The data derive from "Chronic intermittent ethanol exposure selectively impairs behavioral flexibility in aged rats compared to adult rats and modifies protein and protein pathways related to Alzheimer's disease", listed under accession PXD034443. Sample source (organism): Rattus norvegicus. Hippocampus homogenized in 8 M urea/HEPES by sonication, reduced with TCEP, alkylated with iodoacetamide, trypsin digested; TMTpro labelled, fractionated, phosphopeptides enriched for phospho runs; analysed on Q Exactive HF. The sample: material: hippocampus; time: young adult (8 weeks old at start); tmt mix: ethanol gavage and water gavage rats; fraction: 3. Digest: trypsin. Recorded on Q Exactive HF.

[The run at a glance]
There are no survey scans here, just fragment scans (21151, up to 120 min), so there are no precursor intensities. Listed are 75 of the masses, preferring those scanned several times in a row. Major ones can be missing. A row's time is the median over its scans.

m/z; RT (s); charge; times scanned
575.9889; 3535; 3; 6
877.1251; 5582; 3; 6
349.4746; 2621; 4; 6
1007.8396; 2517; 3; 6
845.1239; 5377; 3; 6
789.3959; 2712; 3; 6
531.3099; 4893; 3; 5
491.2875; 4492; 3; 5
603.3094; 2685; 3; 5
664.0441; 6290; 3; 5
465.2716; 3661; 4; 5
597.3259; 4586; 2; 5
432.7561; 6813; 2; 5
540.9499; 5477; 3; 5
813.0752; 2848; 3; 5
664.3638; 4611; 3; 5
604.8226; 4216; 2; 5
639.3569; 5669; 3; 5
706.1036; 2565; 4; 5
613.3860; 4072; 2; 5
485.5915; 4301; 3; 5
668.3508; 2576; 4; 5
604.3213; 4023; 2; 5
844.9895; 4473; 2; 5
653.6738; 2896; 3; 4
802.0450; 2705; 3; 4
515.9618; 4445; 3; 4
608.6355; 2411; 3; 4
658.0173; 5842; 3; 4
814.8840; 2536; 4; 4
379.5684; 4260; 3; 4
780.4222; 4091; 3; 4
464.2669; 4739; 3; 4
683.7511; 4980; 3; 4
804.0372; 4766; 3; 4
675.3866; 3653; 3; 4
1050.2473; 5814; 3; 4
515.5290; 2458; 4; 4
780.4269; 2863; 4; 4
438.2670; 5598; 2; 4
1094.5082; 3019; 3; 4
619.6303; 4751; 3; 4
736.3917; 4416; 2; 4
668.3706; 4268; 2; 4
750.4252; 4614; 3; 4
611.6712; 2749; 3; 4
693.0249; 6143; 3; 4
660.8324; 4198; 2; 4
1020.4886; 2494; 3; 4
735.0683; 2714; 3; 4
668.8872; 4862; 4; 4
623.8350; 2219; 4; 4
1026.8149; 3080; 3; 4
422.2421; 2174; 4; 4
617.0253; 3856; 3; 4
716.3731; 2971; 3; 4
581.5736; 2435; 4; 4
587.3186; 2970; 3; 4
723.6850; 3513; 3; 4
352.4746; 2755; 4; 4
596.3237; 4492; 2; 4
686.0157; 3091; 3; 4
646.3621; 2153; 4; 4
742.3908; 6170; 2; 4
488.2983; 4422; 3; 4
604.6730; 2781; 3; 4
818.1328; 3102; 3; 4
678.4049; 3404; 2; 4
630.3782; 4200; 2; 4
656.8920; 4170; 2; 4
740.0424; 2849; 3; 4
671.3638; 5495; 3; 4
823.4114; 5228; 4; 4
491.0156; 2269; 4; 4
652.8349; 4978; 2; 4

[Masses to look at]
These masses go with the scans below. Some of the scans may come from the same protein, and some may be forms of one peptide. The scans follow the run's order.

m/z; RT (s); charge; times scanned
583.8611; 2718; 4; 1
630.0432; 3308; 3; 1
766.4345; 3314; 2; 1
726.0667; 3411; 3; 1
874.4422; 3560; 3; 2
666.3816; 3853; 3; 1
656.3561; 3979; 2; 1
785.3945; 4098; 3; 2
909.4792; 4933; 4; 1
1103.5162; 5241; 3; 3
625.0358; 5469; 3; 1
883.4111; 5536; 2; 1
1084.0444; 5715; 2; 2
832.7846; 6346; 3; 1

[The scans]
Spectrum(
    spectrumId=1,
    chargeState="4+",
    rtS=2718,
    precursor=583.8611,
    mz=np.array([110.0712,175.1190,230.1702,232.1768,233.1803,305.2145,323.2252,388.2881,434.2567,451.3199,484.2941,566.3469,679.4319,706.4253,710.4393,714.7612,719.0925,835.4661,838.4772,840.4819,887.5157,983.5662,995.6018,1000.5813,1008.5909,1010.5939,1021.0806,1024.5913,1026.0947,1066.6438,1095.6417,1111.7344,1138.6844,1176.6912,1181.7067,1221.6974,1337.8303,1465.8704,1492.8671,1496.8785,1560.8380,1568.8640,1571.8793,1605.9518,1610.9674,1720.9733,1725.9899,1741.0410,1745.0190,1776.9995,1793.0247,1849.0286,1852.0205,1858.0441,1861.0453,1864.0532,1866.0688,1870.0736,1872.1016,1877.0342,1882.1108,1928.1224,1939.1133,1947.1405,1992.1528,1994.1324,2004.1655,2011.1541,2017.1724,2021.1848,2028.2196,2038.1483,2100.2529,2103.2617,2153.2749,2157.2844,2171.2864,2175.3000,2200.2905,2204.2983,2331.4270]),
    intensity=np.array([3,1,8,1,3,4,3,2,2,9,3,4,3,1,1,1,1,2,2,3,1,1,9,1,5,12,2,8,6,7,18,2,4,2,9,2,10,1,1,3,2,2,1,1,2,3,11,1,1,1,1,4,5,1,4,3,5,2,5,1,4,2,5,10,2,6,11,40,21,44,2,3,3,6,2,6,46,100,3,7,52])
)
Annotated peaks:
y1	451.3199
y2	566.3469
y3	679.4319
y4	1111.7344
y6	1337.8303
b1	434.2567
b3	995.6018
b5	1221.6974
b8	1882.1108
whole tag	305.2145
Candidates:
  (+304.21)-EK(+304.21)EPEK(+304.21)LDK(+304.21): probable, 90%
From: Splicing factor 3b, subunit 2 (Predicted), isoform CRA_a (Sf3b2, A6HZ38)

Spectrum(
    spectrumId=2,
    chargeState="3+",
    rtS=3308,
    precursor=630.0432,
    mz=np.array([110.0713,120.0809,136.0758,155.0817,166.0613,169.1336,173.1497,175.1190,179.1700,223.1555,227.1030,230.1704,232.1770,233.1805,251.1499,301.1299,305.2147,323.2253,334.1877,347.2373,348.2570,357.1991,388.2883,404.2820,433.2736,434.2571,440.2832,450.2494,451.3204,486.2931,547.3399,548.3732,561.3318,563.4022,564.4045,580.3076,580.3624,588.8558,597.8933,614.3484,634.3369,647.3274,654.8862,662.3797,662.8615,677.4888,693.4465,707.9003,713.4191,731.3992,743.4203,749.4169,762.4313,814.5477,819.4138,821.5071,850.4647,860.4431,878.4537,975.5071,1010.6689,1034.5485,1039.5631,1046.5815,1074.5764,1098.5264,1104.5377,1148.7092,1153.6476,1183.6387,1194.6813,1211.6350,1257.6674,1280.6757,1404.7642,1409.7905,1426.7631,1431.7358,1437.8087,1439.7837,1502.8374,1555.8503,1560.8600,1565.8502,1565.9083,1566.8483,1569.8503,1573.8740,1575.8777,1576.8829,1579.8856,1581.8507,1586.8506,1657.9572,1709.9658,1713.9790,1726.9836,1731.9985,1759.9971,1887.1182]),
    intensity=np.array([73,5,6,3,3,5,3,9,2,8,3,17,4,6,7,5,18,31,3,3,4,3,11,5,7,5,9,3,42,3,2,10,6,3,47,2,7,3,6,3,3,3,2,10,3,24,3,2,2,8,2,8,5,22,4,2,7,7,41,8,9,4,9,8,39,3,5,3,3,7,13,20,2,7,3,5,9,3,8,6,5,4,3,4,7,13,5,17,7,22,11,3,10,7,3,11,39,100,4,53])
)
Annotated peaks:
y1	451.3204
y2	564.4045
y3	677.4888
y4	814.5477
y6	1010.6689
b1	433.2736
b2	561.3318
b3	662.3797
b4	749.4169
b5	878.4537
b6	975.5071
b7	1074.5764
b8	1211.6350
b9++	662.8615
b10	1437.8087
b4-H2O	731.3992
b5-H2O	860.4431
a5	850.4647
a7	1046.5815
a8	1183.6387
internal PVH	334.1877
immonium H	110.0713
whole tag	305.2147
Candidates:
  (+304.21)-QQTSEPVHILK(+304.21): secure, 99%
From: RCR-type E3 ubiquitin transferase (Mycbp2, A0A8I6A2N3)

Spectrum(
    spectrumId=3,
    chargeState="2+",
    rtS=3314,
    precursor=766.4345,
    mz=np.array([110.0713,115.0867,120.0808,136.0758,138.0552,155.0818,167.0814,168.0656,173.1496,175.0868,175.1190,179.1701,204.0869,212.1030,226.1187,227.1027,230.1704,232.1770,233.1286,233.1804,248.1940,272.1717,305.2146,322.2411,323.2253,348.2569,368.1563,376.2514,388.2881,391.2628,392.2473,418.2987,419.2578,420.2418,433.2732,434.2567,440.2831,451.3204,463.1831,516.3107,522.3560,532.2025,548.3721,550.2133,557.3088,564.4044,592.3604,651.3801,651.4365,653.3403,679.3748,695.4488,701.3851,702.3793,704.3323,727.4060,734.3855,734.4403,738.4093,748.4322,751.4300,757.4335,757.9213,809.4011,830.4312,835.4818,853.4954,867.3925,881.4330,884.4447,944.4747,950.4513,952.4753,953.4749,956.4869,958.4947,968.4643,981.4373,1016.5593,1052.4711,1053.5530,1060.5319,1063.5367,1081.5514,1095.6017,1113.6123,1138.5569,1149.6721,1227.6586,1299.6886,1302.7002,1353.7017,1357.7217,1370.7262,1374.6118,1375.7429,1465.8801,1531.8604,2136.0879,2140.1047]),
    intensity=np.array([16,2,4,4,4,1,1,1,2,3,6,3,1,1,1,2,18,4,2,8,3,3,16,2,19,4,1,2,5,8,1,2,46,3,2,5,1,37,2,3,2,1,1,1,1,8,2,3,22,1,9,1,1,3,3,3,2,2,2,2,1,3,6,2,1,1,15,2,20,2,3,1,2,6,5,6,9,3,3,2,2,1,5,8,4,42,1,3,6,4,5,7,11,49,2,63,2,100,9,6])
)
Annotated peaks:
y1	451.3204
y2	564.4044
y3	651.4365
y5	853.4954
y6	1016.5593
y7	1113.6123
y7++	557.3088
b1	419.2578
b2	516.3107
b3	679.3748
b5	881.4330
b6	968.4643
b7	1081.5514
y5-H2O	835.4818
y7-H2O	1095.6017
b6-H2O	950.4513
b7-H2O	1063.5367
a1	391.2628
a3	651.3801
a7	1053.5530
parent-H2O++	757.4335
parent-NH3++	757.9213
parent	1531.8604
internal PYSD	463.1831
internal PYSDS	550.2133
immonium Y	136.0758
whole tag	305.2146
Candidates:
  (+304.21)-NPYSDSIK(+304.21): secure, 99%
From: E3 ubiquitin-protein ligase (Ubr2, D5MTH0)

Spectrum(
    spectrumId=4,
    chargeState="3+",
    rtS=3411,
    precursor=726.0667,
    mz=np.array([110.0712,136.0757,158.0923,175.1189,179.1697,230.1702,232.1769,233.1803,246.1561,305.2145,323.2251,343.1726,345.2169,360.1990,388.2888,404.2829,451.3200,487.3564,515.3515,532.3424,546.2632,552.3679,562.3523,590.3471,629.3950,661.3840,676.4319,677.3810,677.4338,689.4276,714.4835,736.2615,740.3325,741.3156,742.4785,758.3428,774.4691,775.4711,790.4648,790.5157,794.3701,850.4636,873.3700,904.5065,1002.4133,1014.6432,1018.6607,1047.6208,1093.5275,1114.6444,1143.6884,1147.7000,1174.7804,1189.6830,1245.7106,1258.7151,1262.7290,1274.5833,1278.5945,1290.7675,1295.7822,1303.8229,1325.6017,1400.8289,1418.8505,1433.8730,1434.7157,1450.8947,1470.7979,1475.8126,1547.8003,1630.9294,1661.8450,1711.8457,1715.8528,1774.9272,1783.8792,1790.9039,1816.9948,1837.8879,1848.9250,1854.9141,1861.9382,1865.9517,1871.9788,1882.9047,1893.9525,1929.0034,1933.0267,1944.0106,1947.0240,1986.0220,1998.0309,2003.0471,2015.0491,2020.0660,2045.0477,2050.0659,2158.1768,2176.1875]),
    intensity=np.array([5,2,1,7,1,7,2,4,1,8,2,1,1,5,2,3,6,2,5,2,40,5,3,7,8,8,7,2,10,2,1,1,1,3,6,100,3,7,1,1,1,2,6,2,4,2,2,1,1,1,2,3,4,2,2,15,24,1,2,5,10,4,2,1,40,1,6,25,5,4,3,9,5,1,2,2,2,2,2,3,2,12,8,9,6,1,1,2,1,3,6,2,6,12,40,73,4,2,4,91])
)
Annotated peaks:
y1	175.1189
y2	246.1561
y3	360.1990
y5	546.2632
y7	758.3428
y8	873.3700
y9	1002.4133
y10	1434.7157
y11	1547.8003
y12	1661.8450
y13	1774.9272
b2	515.3515
b3	629.3950
b4	742.4785
b5	1174.7804
b6	1303.8229
b7	1418.8505
b9	1630.9294
b11	1816.9948
y1-NH3	158.0923
y3-NH3	343.1726
y7-H2O	740.3325
y7-NH3	741.3156
b7-H2O	1400.8289
a2	487.3564
a4	714.4835
parent	2176.1875
internal K(+304.21)ED	677.3810
internal IK(+304.21)ED	790.4648
whole tag	305.2145
Candidates:
  (+304.21)-PLNIK(+304.21)EDPDGENAR: secure, 99%
From: Myelin expression factor 2 (Myef2, A0A0G2K402)

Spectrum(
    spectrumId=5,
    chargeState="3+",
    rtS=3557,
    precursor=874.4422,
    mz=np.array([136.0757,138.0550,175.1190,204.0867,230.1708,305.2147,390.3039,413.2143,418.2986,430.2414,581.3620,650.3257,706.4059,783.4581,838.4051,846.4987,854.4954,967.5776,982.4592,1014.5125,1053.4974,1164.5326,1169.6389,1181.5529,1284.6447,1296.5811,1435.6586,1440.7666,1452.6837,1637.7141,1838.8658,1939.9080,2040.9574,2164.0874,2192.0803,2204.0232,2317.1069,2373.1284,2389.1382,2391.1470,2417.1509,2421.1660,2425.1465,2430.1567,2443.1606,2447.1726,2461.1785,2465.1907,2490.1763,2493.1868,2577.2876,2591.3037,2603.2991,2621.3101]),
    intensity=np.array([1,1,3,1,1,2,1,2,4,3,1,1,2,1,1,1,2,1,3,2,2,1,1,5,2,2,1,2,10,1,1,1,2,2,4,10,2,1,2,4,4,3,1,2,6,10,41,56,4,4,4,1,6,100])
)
Annotated peaks:
y1	175.1190
y4	430.2414
y6	650.3257
y8	838.4051
y10	982.4592
y11	1053.4974
y12	1181.5529
y13	1296.5811
y14	1452.6837
y18	1838.8658
y19	1939.9080
y20	2040.9574
y21	2204.0232
b1	418.2986
b2	581.3620
b4	783.4581
b5	854.4954
b6	967.5776
b8	1169.6389
b10	1440.7666
b18	2192.0803
y4-NH3	413.2143
y12-NH3	1164.5326
y14-NH3	1435.6586
y16-NH3	1637.7141
b21-NH3	2430.1567
a1	390.3039
a18	2164.0874
parent	2621.3101
immonium Y	136.0757
whole tag	305.2147
Candidates:
  (+304.21)-IYTTALSDRDQAGSSTGYPASR: secure, 99%
From: RCR-type E3 ubiquitin transferase (Mycbp2, A0A8I6A2N3)

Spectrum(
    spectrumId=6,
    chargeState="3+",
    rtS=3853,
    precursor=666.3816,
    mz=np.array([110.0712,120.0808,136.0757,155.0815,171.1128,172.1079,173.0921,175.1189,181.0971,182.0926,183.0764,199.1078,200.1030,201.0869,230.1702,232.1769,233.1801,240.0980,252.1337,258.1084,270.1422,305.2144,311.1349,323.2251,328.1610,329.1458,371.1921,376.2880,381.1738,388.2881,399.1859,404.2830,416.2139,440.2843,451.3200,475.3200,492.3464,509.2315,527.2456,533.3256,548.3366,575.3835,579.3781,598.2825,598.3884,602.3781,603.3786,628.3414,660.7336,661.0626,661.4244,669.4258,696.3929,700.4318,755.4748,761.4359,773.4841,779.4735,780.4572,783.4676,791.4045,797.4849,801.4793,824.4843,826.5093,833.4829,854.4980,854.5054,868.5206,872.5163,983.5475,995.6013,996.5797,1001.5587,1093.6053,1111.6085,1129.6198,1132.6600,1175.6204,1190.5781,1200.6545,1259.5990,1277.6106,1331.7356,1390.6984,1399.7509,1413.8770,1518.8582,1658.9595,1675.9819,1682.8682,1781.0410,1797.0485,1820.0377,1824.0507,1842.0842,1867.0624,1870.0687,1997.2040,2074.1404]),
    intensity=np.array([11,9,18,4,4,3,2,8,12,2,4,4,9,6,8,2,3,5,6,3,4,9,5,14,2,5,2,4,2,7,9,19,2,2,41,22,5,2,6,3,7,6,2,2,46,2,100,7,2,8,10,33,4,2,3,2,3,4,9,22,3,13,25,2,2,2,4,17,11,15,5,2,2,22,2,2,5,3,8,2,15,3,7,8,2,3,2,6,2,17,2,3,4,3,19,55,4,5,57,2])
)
Annotated peaks:
y1	451.3200
y2	598.3884
y3	669.4258
y4	797.4849
y5	868.5206
y6	996.5797
b1	404.2830
b2	475.3200
b3	603.3786
b4	700.4318
b5	801.4793
b6	872.5163
b7	1001.5587
b8	1129.6198
b9	1200.6545
b11	1399.7509
y4-H2O	779.4735
y4-NH3	780.4572
b5-H2O	783.4676
b6-H2O	854.5054
b7-H2O	983.5475
b8-H2O	1111.6085
a1	376.2880
a3	575.3835
a5	773.4841
internal TA-H2O	155.0815
internal PT-CO	171.1128
internal AQ-CO	172.1079
internal TA	173.0921
internal PT-H2O	181.0971
internal AE-H2O	183.0764
internal PT	199.1078
internal AQ	200.1030
internal AE	201.0869
internal EQ-H2O	240.0980
internal EQ	258.1084
internal AEQ-H2O	311.1349
internal QAQ	328.1610
internal AEQ	329.1458
internal PTAE	399.1859
internal PTAEQ	527.2456
internal PTAEQA	598.2825
immonium F	120.0808
whole tag	305.2144
Candidates:
  (+304.21)-VAQPTAEQAQAFK(+304.21): secure, 99%
From: Serine/threonine-protein kinase A-Raf (Araf, P14056)

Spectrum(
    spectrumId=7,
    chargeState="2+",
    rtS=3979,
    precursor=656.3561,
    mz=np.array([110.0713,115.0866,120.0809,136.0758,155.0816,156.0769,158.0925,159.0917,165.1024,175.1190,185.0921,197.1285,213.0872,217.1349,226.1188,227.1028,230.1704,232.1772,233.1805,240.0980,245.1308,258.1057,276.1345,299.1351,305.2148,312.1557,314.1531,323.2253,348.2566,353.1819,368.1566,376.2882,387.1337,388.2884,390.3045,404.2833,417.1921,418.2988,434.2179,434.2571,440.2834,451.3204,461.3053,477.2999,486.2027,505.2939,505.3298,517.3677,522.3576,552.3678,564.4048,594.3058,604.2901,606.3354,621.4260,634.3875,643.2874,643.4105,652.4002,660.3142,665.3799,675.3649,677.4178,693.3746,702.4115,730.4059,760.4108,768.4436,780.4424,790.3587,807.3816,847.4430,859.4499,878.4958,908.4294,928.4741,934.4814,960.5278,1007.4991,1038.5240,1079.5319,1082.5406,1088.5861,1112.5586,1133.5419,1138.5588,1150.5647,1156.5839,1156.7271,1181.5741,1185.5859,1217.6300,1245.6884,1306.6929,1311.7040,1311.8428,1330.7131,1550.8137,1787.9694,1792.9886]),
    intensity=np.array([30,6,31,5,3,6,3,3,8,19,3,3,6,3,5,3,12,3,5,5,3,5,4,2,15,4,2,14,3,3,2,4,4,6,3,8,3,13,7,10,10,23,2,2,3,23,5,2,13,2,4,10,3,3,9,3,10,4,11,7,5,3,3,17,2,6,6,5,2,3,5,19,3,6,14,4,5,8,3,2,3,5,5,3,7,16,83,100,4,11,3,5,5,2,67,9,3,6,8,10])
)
Annotated peaks:
y1	175.1190
y3	434.2179
y5	660.3142
y6	807.3816
y7	908.4294
b1	404.2833
b2	505.3298
b3	652.4002
b5	878.4958
b6	1038.5240
y1-NH3	158.0925
y3-NH3	417.1921
y5-NH3	643.2874
y6-NH3	790.3587
b3-H2O	634.3875
a1	376.2882
parent	1311.7040
immonium F	120.0809
whole tag	305.2148
Candidates:
  (+304.21)-VTFPEC(+57.02)VR: secure, 99%
From: RCR-type E3 ubiquitin transferase (Mycbp2, A0A8I6A2N3)

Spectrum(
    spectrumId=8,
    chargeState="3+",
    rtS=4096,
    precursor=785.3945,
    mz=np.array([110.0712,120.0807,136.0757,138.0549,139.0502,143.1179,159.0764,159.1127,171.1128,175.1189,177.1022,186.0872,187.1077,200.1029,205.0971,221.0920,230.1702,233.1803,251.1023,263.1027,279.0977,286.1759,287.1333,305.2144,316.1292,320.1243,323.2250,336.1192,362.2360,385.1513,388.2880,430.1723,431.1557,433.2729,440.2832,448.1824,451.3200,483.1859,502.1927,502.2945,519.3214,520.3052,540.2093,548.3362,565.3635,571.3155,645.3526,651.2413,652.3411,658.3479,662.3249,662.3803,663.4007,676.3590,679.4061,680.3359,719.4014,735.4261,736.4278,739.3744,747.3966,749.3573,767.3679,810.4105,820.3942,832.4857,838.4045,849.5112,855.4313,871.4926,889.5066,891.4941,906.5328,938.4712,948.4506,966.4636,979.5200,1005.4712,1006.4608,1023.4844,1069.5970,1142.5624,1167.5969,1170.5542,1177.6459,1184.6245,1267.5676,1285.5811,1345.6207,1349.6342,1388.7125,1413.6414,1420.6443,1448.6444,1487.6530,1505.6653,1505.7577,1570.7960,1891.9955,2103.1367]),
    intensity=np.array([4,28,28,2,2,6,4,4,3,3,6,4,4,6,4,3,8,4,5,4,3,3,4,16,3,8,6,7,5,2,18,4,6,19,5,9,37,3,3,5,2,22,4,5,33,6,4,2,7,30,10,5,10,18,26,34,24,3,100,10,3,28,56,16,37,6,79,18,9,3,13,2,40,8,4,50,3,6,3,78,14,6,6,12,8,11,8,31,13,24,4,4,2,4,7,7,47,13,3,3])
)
Annotated peaks:
y1	451.3200
y2	565.3635
y3	679.4061
y4	736.4278
y5	849.5112
y6	906.5328
y7	1069.5970
y8	1184.6245
y10	1388.7125
b1	362.2360
b2	433.2729
b3	520.3052
b4	680.3359
b5	767.3679
b6	838.4045
b7	966.4636
b8	1023.4844
b9	1170.5542
b10	1285.5811
b11	1448.6444
b12	1505.6653
y2-NH3	548.3362
y3-NH3	662.3803
y4-NH3	719.4014
y5-NH3	832.4857
y6-NH3	889.5066
y8-NH3	1167.5969
y12-NH3	1570.7960
b3-H2O	502.2945
b4-H2O	662.3249
b5-H2O	749.3573
b6-H2O	820.3942
b7-H2O	948.4506
b8-H2O	1005.4712
b8-NH3	1006.4608
b10-H2O	1267.5676
b12-H2O	1487.6530
a4	652.3411
a5	739.3744
a6	810.4105
a7	938.4712
a9	1142.5624
a11	1420.6443
internal GL-CO	143.1179
internal AS	159.0764
internal GL	171.1128
internal GF-CO	177.1022
internal QG	186.0872
internal AQ	200.1029
internal GF	205.0971
internal YG	221.0920
internal DY-CO	251.1023
internal FD	263.1027
internal DY	279.0977
internal SAQ	287.1333
internal GFD	320.1243
internal DYG	336.1192
internal QGFD	448.1824
internal GFDY	483.1859
immonium F	120.0807
immonium Y	136.0757
whole tag	305.2144
Candidates:
  (+304.21)-GASC(+57.02)SAQGFDYGLGNNK(+304.21): secure, 99%
From: RCR-type E3 ubiquitin transferase (Mycbp2, A0A8I6A2N3)

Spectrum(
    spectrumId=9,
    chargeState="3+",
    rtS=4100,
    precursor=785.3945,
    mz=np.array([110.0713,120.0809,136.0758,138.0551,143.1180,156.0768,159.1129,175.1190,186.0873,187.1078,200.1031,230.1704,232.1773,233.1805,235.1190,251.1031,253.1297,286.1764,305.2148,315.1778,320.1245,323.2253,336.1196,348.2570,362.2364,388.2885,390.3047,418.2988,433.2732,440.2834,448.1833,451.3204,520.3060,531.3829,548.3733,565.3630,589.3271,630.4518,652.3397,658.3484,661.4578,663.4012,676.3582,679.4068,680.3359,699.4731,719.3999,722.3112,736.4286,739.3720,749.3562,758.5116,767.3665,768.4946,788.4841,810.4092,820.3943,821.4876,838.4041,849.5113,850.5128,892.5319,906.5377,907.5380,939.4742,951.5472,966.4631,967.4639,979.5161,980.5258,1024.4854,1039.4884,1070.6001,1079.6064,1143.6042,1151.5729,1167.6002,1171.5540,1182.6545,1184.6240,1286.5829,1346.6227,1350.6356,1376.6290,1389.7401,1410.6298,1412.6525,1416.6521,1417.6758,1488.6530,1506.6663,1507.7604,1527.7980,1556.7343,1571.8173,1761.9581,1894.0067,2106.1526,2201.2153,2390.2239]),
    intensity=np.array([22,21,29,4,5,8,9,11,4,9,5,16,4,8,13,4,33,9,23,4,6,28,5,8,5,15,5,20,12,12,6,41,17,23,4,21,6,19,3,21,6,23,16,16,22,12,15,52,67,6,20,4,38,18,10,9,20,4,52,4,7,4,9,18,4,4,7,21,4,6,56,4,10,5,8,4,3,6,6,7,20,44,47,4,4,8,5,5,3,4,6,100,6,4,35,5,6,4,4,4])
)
The same precursor as scan 8 and at about the same time. The peaks in common include that scan's b7, y1, y2, y3, y4, y5, y6 and y8.
Annotated peaks:
y1	451.3204
y2	565.3630
y3	679.4068
y4	736.4286
y5	849.5113
y6	906.5377
y8	1184.6240
b1	362.2364
b2	433.2732
b3	520.3060
b4	680.3359
b5	767.3665
b6	838.4041
b7	966.4631
y4-NH3	719.3999
y8-NH3	1167.6002
b5-H2O	749.3562
b6-H2O	820.3943
a4	652.3397
a5	739.3720
a6	810.4092
internal GFD	320.1245
internal DYG	336.1196
internal QGFD	448.1833
immonium F	120.0809
immonium Y	136.0758
whole tag	305.2148
Candidates:
  (+304.21)-GASC(+57.02)SAQGFDYGLGNNK(+304.21): secure, 99%
From: RCR-type E3 ubiquitin transferase (Mycbp2, A0A8I6A2N3)

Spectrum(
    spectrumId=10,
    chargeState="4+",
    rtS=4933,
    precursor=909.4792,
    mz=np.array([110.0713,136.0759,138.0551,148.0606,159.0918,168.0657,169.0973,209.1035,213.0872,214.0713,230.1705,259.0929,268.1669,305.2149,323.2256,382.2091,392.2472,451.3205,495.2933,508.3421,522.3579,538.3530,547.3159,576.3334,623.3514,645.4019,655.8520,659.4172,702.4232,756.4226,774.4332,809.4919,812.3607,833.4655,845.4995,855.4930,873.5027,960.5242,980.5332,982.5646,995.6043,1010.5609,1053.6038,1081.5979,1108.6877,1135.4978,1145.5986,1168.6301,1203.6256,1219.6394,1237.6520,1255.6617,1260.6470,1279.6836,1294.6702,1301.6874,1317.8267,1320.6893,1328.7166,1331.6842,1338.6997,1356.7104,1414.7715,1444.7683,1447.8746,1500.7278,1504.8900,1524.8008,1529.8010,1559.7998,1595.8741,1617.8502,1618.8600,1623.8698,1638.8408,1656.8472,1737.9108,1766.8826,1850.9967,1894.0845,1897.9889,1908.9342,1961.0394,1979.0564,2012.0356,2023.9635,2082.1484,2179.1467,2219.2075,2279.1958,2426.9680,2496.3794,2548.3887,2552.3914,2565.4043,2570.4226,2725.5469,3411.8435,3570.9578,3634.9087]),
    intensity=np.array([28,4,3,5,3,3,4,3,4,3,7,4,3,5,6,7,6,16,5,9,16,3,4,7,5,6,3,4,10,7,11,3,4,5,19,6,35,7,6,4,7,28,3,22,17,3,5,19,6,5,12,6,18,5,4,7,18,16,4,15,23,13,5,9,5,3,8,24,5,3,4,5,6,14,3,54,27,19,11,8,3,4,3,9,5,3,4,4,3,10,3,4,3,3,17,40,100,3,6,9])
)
Annotated peaks:
y1	451.3205
y2	522.3579
y3	659.4172
y4	845.4995
y5	960.5242
y7	1203.6256
y8	1260.6470
y9	1331.6842
y10	1444.7683
y11	1559.7998
y12	1656.8472
y14	1897.9889
y15	2012.0356
y18	2279.1958
b1	392.2472
b3	576.3334
b5	774.4332
b6	873.5027
b7	1010.5609
b8	1081.5979
b9	1168.6301
b10	1255.6617
b11	1356.7104
b13	1524.8008
b14	1623.8698
b15	1737.9108
b16	1850.9967
b17	1979.0564
y12-H2O	1638.8408
y13-H2O	1766.8826
b5-H2O	756.4226
b6-H2O	855.4930
b10-H2O	1237.6520
b11-H2O	1338.6997
b17-H2O	1961.0394
a7	982.5646
a8	1053.6038
a11	1328.7166
a14	1595.8741
parent	3634.9087
internal PA	169.0973
internal HA	209.1035
internal PD	213.0872
internal PAV	268.1669
internal PAVN	382.2091
internal PAVNI	495.2933
internal PAVNIQ	623.3514
immonium H	110.0713
immonium W	159.0918
whole tag	305.2149
Candidates:
  (+304.21)-SPSPTVHASSTPAVNIQPDIAGGWDWHAK(+304.21): secure, 99%
From: Auxilin (Dnajc6, A0A8I6AMT9)

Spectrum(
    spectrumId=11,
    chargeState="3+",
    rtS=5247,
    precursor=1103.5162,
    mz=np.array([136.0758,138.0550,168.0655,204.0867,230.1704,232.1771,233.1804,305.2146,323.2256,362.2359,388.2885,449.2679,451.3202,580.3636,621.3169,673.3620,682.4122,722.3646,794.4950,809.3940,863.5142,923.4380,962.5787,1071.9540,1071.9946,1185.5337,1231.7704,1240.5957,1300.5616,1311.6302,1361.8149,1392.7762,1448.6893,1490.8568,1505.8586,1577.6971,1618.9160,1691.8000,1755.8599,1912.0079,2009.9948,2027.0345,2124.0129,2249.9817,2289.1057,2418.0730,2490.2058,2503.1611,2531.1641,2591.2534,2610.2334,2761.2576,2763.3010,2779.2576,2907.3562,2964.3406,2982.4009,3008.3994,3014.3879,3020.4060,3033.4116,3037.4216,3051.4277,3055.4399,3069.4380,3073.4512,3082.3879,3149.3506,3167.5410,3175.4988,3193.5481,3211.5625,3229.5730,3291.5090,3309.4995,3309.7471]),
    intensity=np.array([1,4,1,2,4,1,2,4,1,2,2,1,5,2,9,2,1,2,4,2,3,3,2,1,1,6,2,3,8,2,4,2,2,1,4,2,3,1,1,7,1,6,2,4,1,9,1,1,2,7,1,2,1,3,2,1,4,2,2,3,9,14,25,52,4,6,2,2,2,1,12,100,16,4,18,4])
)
Annotated peaks:
y1	451.3202
y2	580.3636
y4	794.4950
y14	2124.0129
b1	362.2359
b2	449.2679
b4	621.3169
b5	722.3646
b6	809.3940
b7	923.4380
b9	1185.5337
b10	1300.5616
y5-H3PO4	863.5142
y6-H3PO4	962.5787
y8-H3PO4	1231.7704
immonium Y	136.0758
whole tag	305.2146
Candidates:
  (+304.21)-GSGDTSNFDDYEEEEIRVS(+79.97)ITEK(+304.21): probable, 90%
From: cAMP-dependent protein kinase catalytic subunit beta (Prkacb, P68182)

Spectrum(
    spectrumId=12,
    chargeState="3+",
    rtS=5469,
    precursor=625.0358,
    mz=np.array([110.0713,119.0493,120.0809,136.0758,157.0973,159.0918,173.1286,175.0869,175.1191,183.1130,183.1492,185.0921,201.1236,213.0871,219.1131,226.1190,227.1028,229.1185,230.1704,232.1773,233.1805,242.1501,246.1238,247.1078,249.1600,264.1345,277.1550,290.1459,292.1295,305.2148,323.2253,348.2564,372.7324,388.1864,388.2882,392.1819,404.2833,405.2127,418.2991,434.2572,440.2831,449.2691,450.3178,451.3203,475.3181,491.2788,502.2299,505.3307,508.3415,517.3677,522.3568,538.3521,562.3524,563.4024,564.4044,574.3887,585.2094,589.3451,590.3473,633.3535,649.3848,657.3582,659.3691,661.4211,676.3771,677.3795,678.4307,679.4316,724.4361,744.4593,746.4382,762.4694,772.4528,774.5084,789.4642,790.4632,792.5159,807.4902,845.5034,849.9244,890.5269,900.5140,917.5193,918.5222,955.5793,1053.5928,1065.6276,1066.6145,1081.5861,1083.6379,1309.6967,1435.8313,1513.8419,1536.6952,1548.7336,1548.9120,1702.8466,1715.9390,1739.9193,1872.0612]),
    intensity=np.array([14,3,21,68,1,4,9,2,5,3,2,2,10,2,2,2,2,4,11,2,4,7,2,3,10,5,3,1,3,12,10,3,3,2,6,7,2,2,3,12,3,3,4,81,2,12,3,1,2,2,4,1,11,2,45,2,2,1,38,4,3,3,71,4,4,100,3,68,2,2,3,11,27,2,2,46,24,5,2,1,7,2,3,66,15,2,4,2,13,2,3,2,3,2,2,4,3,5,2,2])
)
Annotated peaks:
y1	451.3203
y2	564.4044
y3	679.4316
y4	792.5159
y5	955.5793
y6	1083.6379
b1	434.2572
b2	491.2788
b3	590.3473
b4	677.3795
b5	790.4632
b6	918.5222
b7	1081.5861
b9	1309.6967
y3-H2O	661.4211
y4-H2O	774.5084
y6-H2O	1065.6276
y6-NH3	1066.6145
b4-H2O	659.3691
b5-H2O	772.4528
b6-H2O	900.5140
a3	562.3524
a4	649.3848
a5	762.4694
a6	890.5269
a7	1053.5928
internal GV	157.0973
internal SI-CO	173.1286
internal SI-H2O	183.1130
internal SI	201.1236
internal LD	229.1185
internal IQ	242.1501
internal YL-CO	249.1600
internal QY-CO	264.1345
internal YL	277.1550
internal QY	292.1295
internal YLD	392.1819
internal IQY	405.2127
immonium Y	136.0758
whole tag	305.2148
Candidates:
  (+304.21)-EGVSIQYLDLK(+304.21): secure, 99%
From: Nuclear pore complex protein Nup133 (Nup133, D3Z8B2)

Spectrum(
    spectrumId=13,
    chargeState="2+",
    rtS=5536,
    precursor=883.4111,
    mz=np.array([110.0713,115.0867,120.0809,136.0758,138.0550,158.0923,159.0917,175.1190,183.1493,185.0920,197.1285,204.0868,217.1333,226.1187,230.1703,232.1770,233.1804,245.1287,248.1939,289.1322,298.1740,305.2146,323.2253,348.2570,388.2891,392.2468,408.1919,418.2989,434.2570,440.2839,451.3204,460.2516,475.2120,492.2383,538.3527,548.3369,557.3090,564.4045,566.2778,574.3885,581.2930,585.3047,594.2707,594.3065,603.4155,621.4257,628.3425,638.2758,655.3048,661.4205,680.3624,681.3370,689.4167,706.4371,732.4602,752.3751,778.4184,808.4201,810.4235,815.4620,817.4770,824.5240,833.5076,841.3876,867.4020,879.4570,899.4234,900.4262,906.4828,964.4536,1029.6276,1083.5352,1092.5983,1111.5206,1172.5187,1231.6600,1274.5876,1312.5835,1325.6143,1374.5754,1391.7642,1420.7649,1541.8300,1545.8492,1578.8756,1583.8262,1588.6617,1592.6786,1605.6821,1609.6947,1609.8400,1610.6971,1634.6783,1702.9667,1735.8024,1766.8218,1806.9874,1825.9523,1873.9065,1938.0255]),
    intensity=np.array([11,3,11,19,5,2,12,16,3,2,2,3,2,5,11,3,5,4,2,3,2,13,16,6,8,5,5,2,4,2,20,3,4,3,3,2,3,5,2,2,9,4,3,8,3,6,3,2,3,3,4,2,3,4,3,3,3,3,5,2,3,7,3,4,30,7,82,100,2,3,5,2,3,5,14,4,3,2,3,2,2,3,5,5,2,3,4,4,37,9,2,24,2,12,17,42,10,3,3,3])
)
Annotated peaks:
y1	175.1190
y3	492.2383
y4	655.3048
y6	899.4234
y9	1172.5187
y11	1374.5754
b1	392.2468
b3	594.3065
b4	681.3370
b5	752.3751
b6	867.4020
b7	964.4536
b8	1111.5206
b9	1274.5876
y1-NH3	158.0923
y2-NH3	289.1322
y3-NH3	475.2120
y4-NH3	638.2758
a8	1083.5352
internal PFY	408.1919
internal PFYW	594.2707
immonium F	120.0809
immonium Y	136.0758
immonium W	159.0917
whole tag	305.2146
Candidates:
  (+304.21)-SSDSADPFYWMR: secure, 99%
From: SEC61 translocon subunit alpha 2 (Sec61a2, A0A8I6AEC5)

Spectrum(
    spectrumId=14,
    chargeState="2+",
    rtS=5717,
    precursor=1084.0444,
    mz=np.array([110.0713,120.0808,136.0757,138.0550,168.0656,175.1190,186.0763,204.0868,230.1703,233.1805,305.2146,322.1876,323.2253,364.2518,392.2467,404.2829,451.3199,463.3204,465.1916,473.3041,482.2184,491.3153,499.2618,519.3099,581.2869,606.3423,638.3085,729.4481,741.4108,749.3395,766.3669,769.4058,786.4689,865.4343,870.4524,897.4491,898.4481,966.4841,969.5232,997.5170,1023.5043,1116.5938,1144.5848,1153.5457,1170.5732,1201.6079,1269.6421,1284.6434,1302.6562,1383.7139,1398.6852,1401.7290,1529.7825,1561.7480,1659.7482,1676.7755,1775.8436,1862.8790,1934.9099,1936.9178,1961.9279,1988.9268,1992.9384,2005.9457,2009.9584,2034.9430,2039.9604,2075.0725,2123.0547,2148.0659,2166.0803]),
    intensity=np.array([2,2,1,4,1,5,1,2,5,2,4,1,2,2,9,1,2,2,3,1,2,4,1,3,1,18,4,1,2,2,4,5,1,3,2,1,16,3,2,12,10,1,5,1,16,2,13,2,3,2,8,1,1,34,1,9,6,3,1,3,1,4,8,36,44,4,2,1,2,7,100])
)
Annotated peaks:
y1	175.1190
y2	322.1876
y3	482.2184
y4	581.2869
y5	638.3085
y6	766.3669
y7	865.4343
y8	966.4841
y9	1023.5043
y10	1170.5732
y11	1269.6421
y12	1398.6852
y13	1561.7480
y14	1676.7755
y15	1775.8436
b1	392.2467
b2	491.3153
b3	606.3423
b4	769.4058
b5	898.4481
b6	997.5170
b7	1144.5848
b8	1201.6079
b9	1302.6562
b10	1401.7290
b11	1529.7825
y3-NH3	465.1916
y6-NH3	749.3395
y10-NH3	1153.5457
y14-NH3	1659.7482
b2-H2O	473.3041
b9-H2O	1284.6434
b10-H2O	1383.7139
a1	364.2518
a2	463.3204
a4	741.4108
a5	870.4524
a6	969.5232
a7	1116.5938
immonium F	120.0808
immonium Y	136.0757
whole tag	305.2146
Candidates:
  (+304.21)-SVDYEVFGTVQGVC(+57.02)FR: secure, 99%
From: Acylphosphatase-2 (Acyp2, P35745)

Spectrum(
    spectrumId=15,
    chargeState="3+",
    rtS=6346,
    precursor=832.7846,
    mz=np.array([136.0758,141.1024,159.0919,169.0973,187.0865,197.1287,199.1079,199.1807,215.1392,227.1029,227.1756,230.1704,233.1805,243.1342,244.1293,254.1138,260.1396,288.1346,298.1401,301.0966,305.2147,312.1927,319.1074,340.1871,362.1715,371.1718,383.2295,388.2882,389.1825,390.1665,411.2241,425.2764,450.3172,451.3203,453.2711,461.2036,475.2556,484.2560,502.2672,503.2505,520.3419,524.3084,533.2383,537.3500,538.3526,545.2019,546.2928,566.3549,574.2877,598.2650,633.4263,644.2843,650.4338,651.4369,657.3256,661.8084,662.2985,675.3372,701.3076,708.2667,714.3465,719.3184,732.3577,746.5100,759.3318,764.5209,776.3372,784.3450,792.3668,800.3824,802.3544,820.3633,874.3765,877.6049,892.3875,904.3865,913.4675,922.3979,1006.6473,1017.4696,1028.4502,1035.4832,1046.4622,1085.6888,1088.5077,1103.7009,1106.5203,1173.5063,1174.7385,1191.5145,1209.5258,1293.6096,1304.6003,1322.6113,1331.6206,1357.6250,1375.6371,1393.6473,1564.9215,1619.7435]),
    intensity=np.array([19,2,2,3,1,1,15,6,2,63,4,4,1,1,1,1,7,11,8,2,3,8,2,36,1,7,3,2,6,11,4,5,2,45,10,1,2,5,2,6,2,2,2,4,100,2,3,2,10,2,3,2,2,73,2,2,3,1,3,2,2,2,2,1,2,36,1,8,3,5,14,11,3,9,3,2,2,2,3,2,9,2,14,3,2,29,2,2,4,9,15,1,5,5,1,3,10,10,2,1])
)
Annotated peaks:
y1	451.3203
y2	538.3526
y3	651.4369
y4	764.5209
y5	877.6049
y6	1006.6473
y7	1103.7009
y8	1174.7385
b2	288.1346
b3	389.1825
b4	502.2672
b5	662.2985
b6	719.3184
b7	820.3633
b9	1046.4622
b10	1209.5258
b11	1322.6113
b12	1393.6473
b14	1619.7435
y2-H2O	520.3419
y3-H2O	633.4263
y4-H2O	746.5100
y7-H2O	1085.6888
b3-H2O	371.1718
b4-H2O	484.2560
b5-H2O	644.2843
b6-H2O	701.3076
b7-H2O	802.3544
b9-H2O	1028.4502
b10-H2O	1191.5145
b11-H2O	1304.6003
b12-H2O	1375.6371
a2	260.1396
a7	792.3668
internal AP-CO	141.1024
internal AP	169.0973
internal TL-H2O	197.1287
internal TP	199.1079
internal II-CO	199.1807
internal TL	215.1392
internal PE	227.1029
internal II	227.1756
internal EI	243.1342
internal APE	298.1401
internal C(+57.02)GT-H2O	301.0966
internal C(+57.02)GT	319.1074
internal PEI	340.1871
internal PEY	390.1665
internal LAPE	411.2241
internal PEII	453.2711
internal PEYL	503.2505
internal PEIIL	566.3549
internal PEYLA	574.2877
immonium Y	136.0758
immonium W	159.0919
whole tag	305.2147
Candidates:
  TWTLC(+57.02)GTPEYLAPEIILSK(+304.21): secure, 99%
From: cAMP-dependent protein kinase catalytic subunit beta (Prkacb, P68182) (or a close relative)

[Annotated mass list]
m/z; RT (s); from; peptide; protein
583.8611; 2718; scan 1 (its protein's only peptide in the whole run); (+304.21)-EK(+304.21)EPEK(+304.21)LDK(+304.21); Sf3b2 (rests on one peptide)
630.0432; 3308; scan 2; (+304.21)-QQTSEPVHILK(+304.21); Mycbp2
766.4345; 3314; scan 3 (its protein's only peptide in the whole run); (+304.21)-NPYSDSIK(+304.21); Ubr2 (rests on one peptide)
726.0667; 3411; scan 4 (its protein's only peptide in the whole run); (+304.21)-PLNIK(+304.21)EDPDGENAR; Myef2 (rests on one peptide)
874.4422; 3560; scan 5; (+304.21)-IYTTALSDRDQAGSSTGYPASR; Mycbp2
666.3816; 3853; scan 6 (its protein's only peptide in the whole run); (+304.21)-VAQPTAEQAQAFK(+304.21); Araf (rests on one peptide)
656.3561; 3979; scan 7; (+304.21)-VTFPEC(+57.02)VR; Mycbp2
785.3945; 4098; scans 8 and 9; (+304.21)-GASC(+57.02)SAQGFDYGLGNNK(+304.21); Mycbp2
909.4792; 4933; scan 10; (+304.21)-SPSPTVHASSTPAVNIQPDIAGGWDWHAK(+304.21); Dnajc6
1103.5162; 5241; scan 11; (+304.21)-GSGDTSNFDDYEEEEIRVS(+79.97)ITEK(+304.21); Prkacb
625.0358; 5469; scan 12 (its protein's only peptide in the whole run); (+304.21)-EGVSIQYLDLK(+304.21); Nup133 (rests on one peptide)
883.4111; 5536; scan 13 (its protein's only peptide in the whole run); (+304.21)-SSDSADPFYWMR; Sec61a2 (rests on one peptide)
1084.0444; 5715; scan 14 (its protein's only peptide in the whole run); (+304.21)-SVDYEVFGTVQGVC(+57.02)FR; Acyp2 (rests on one peptide)
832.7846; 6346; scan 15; TWTLC(+57.02)GTPEYLAPEIILSK(+304.21); Prkacb (or a close relative)

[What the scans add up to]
- Scans 2, 5, 7, 8 and 9: 4 peptides of RCR-type E3 ubiquitin transferase (Mycbp2, A0A8I6A2N3). These scans cover residues 196-217, 1514-1524, 2152-2159 and 2836-2852 of its 4865 residues.
- Scans 11 and 15: 2 peptides of cAMP-dependent protein kinase catalytic subunit beta (Prkacb, P68182). These scans cover residues 196-214 and 321-343 of its 351 residues. 1 of the peptides could also come from a close relative.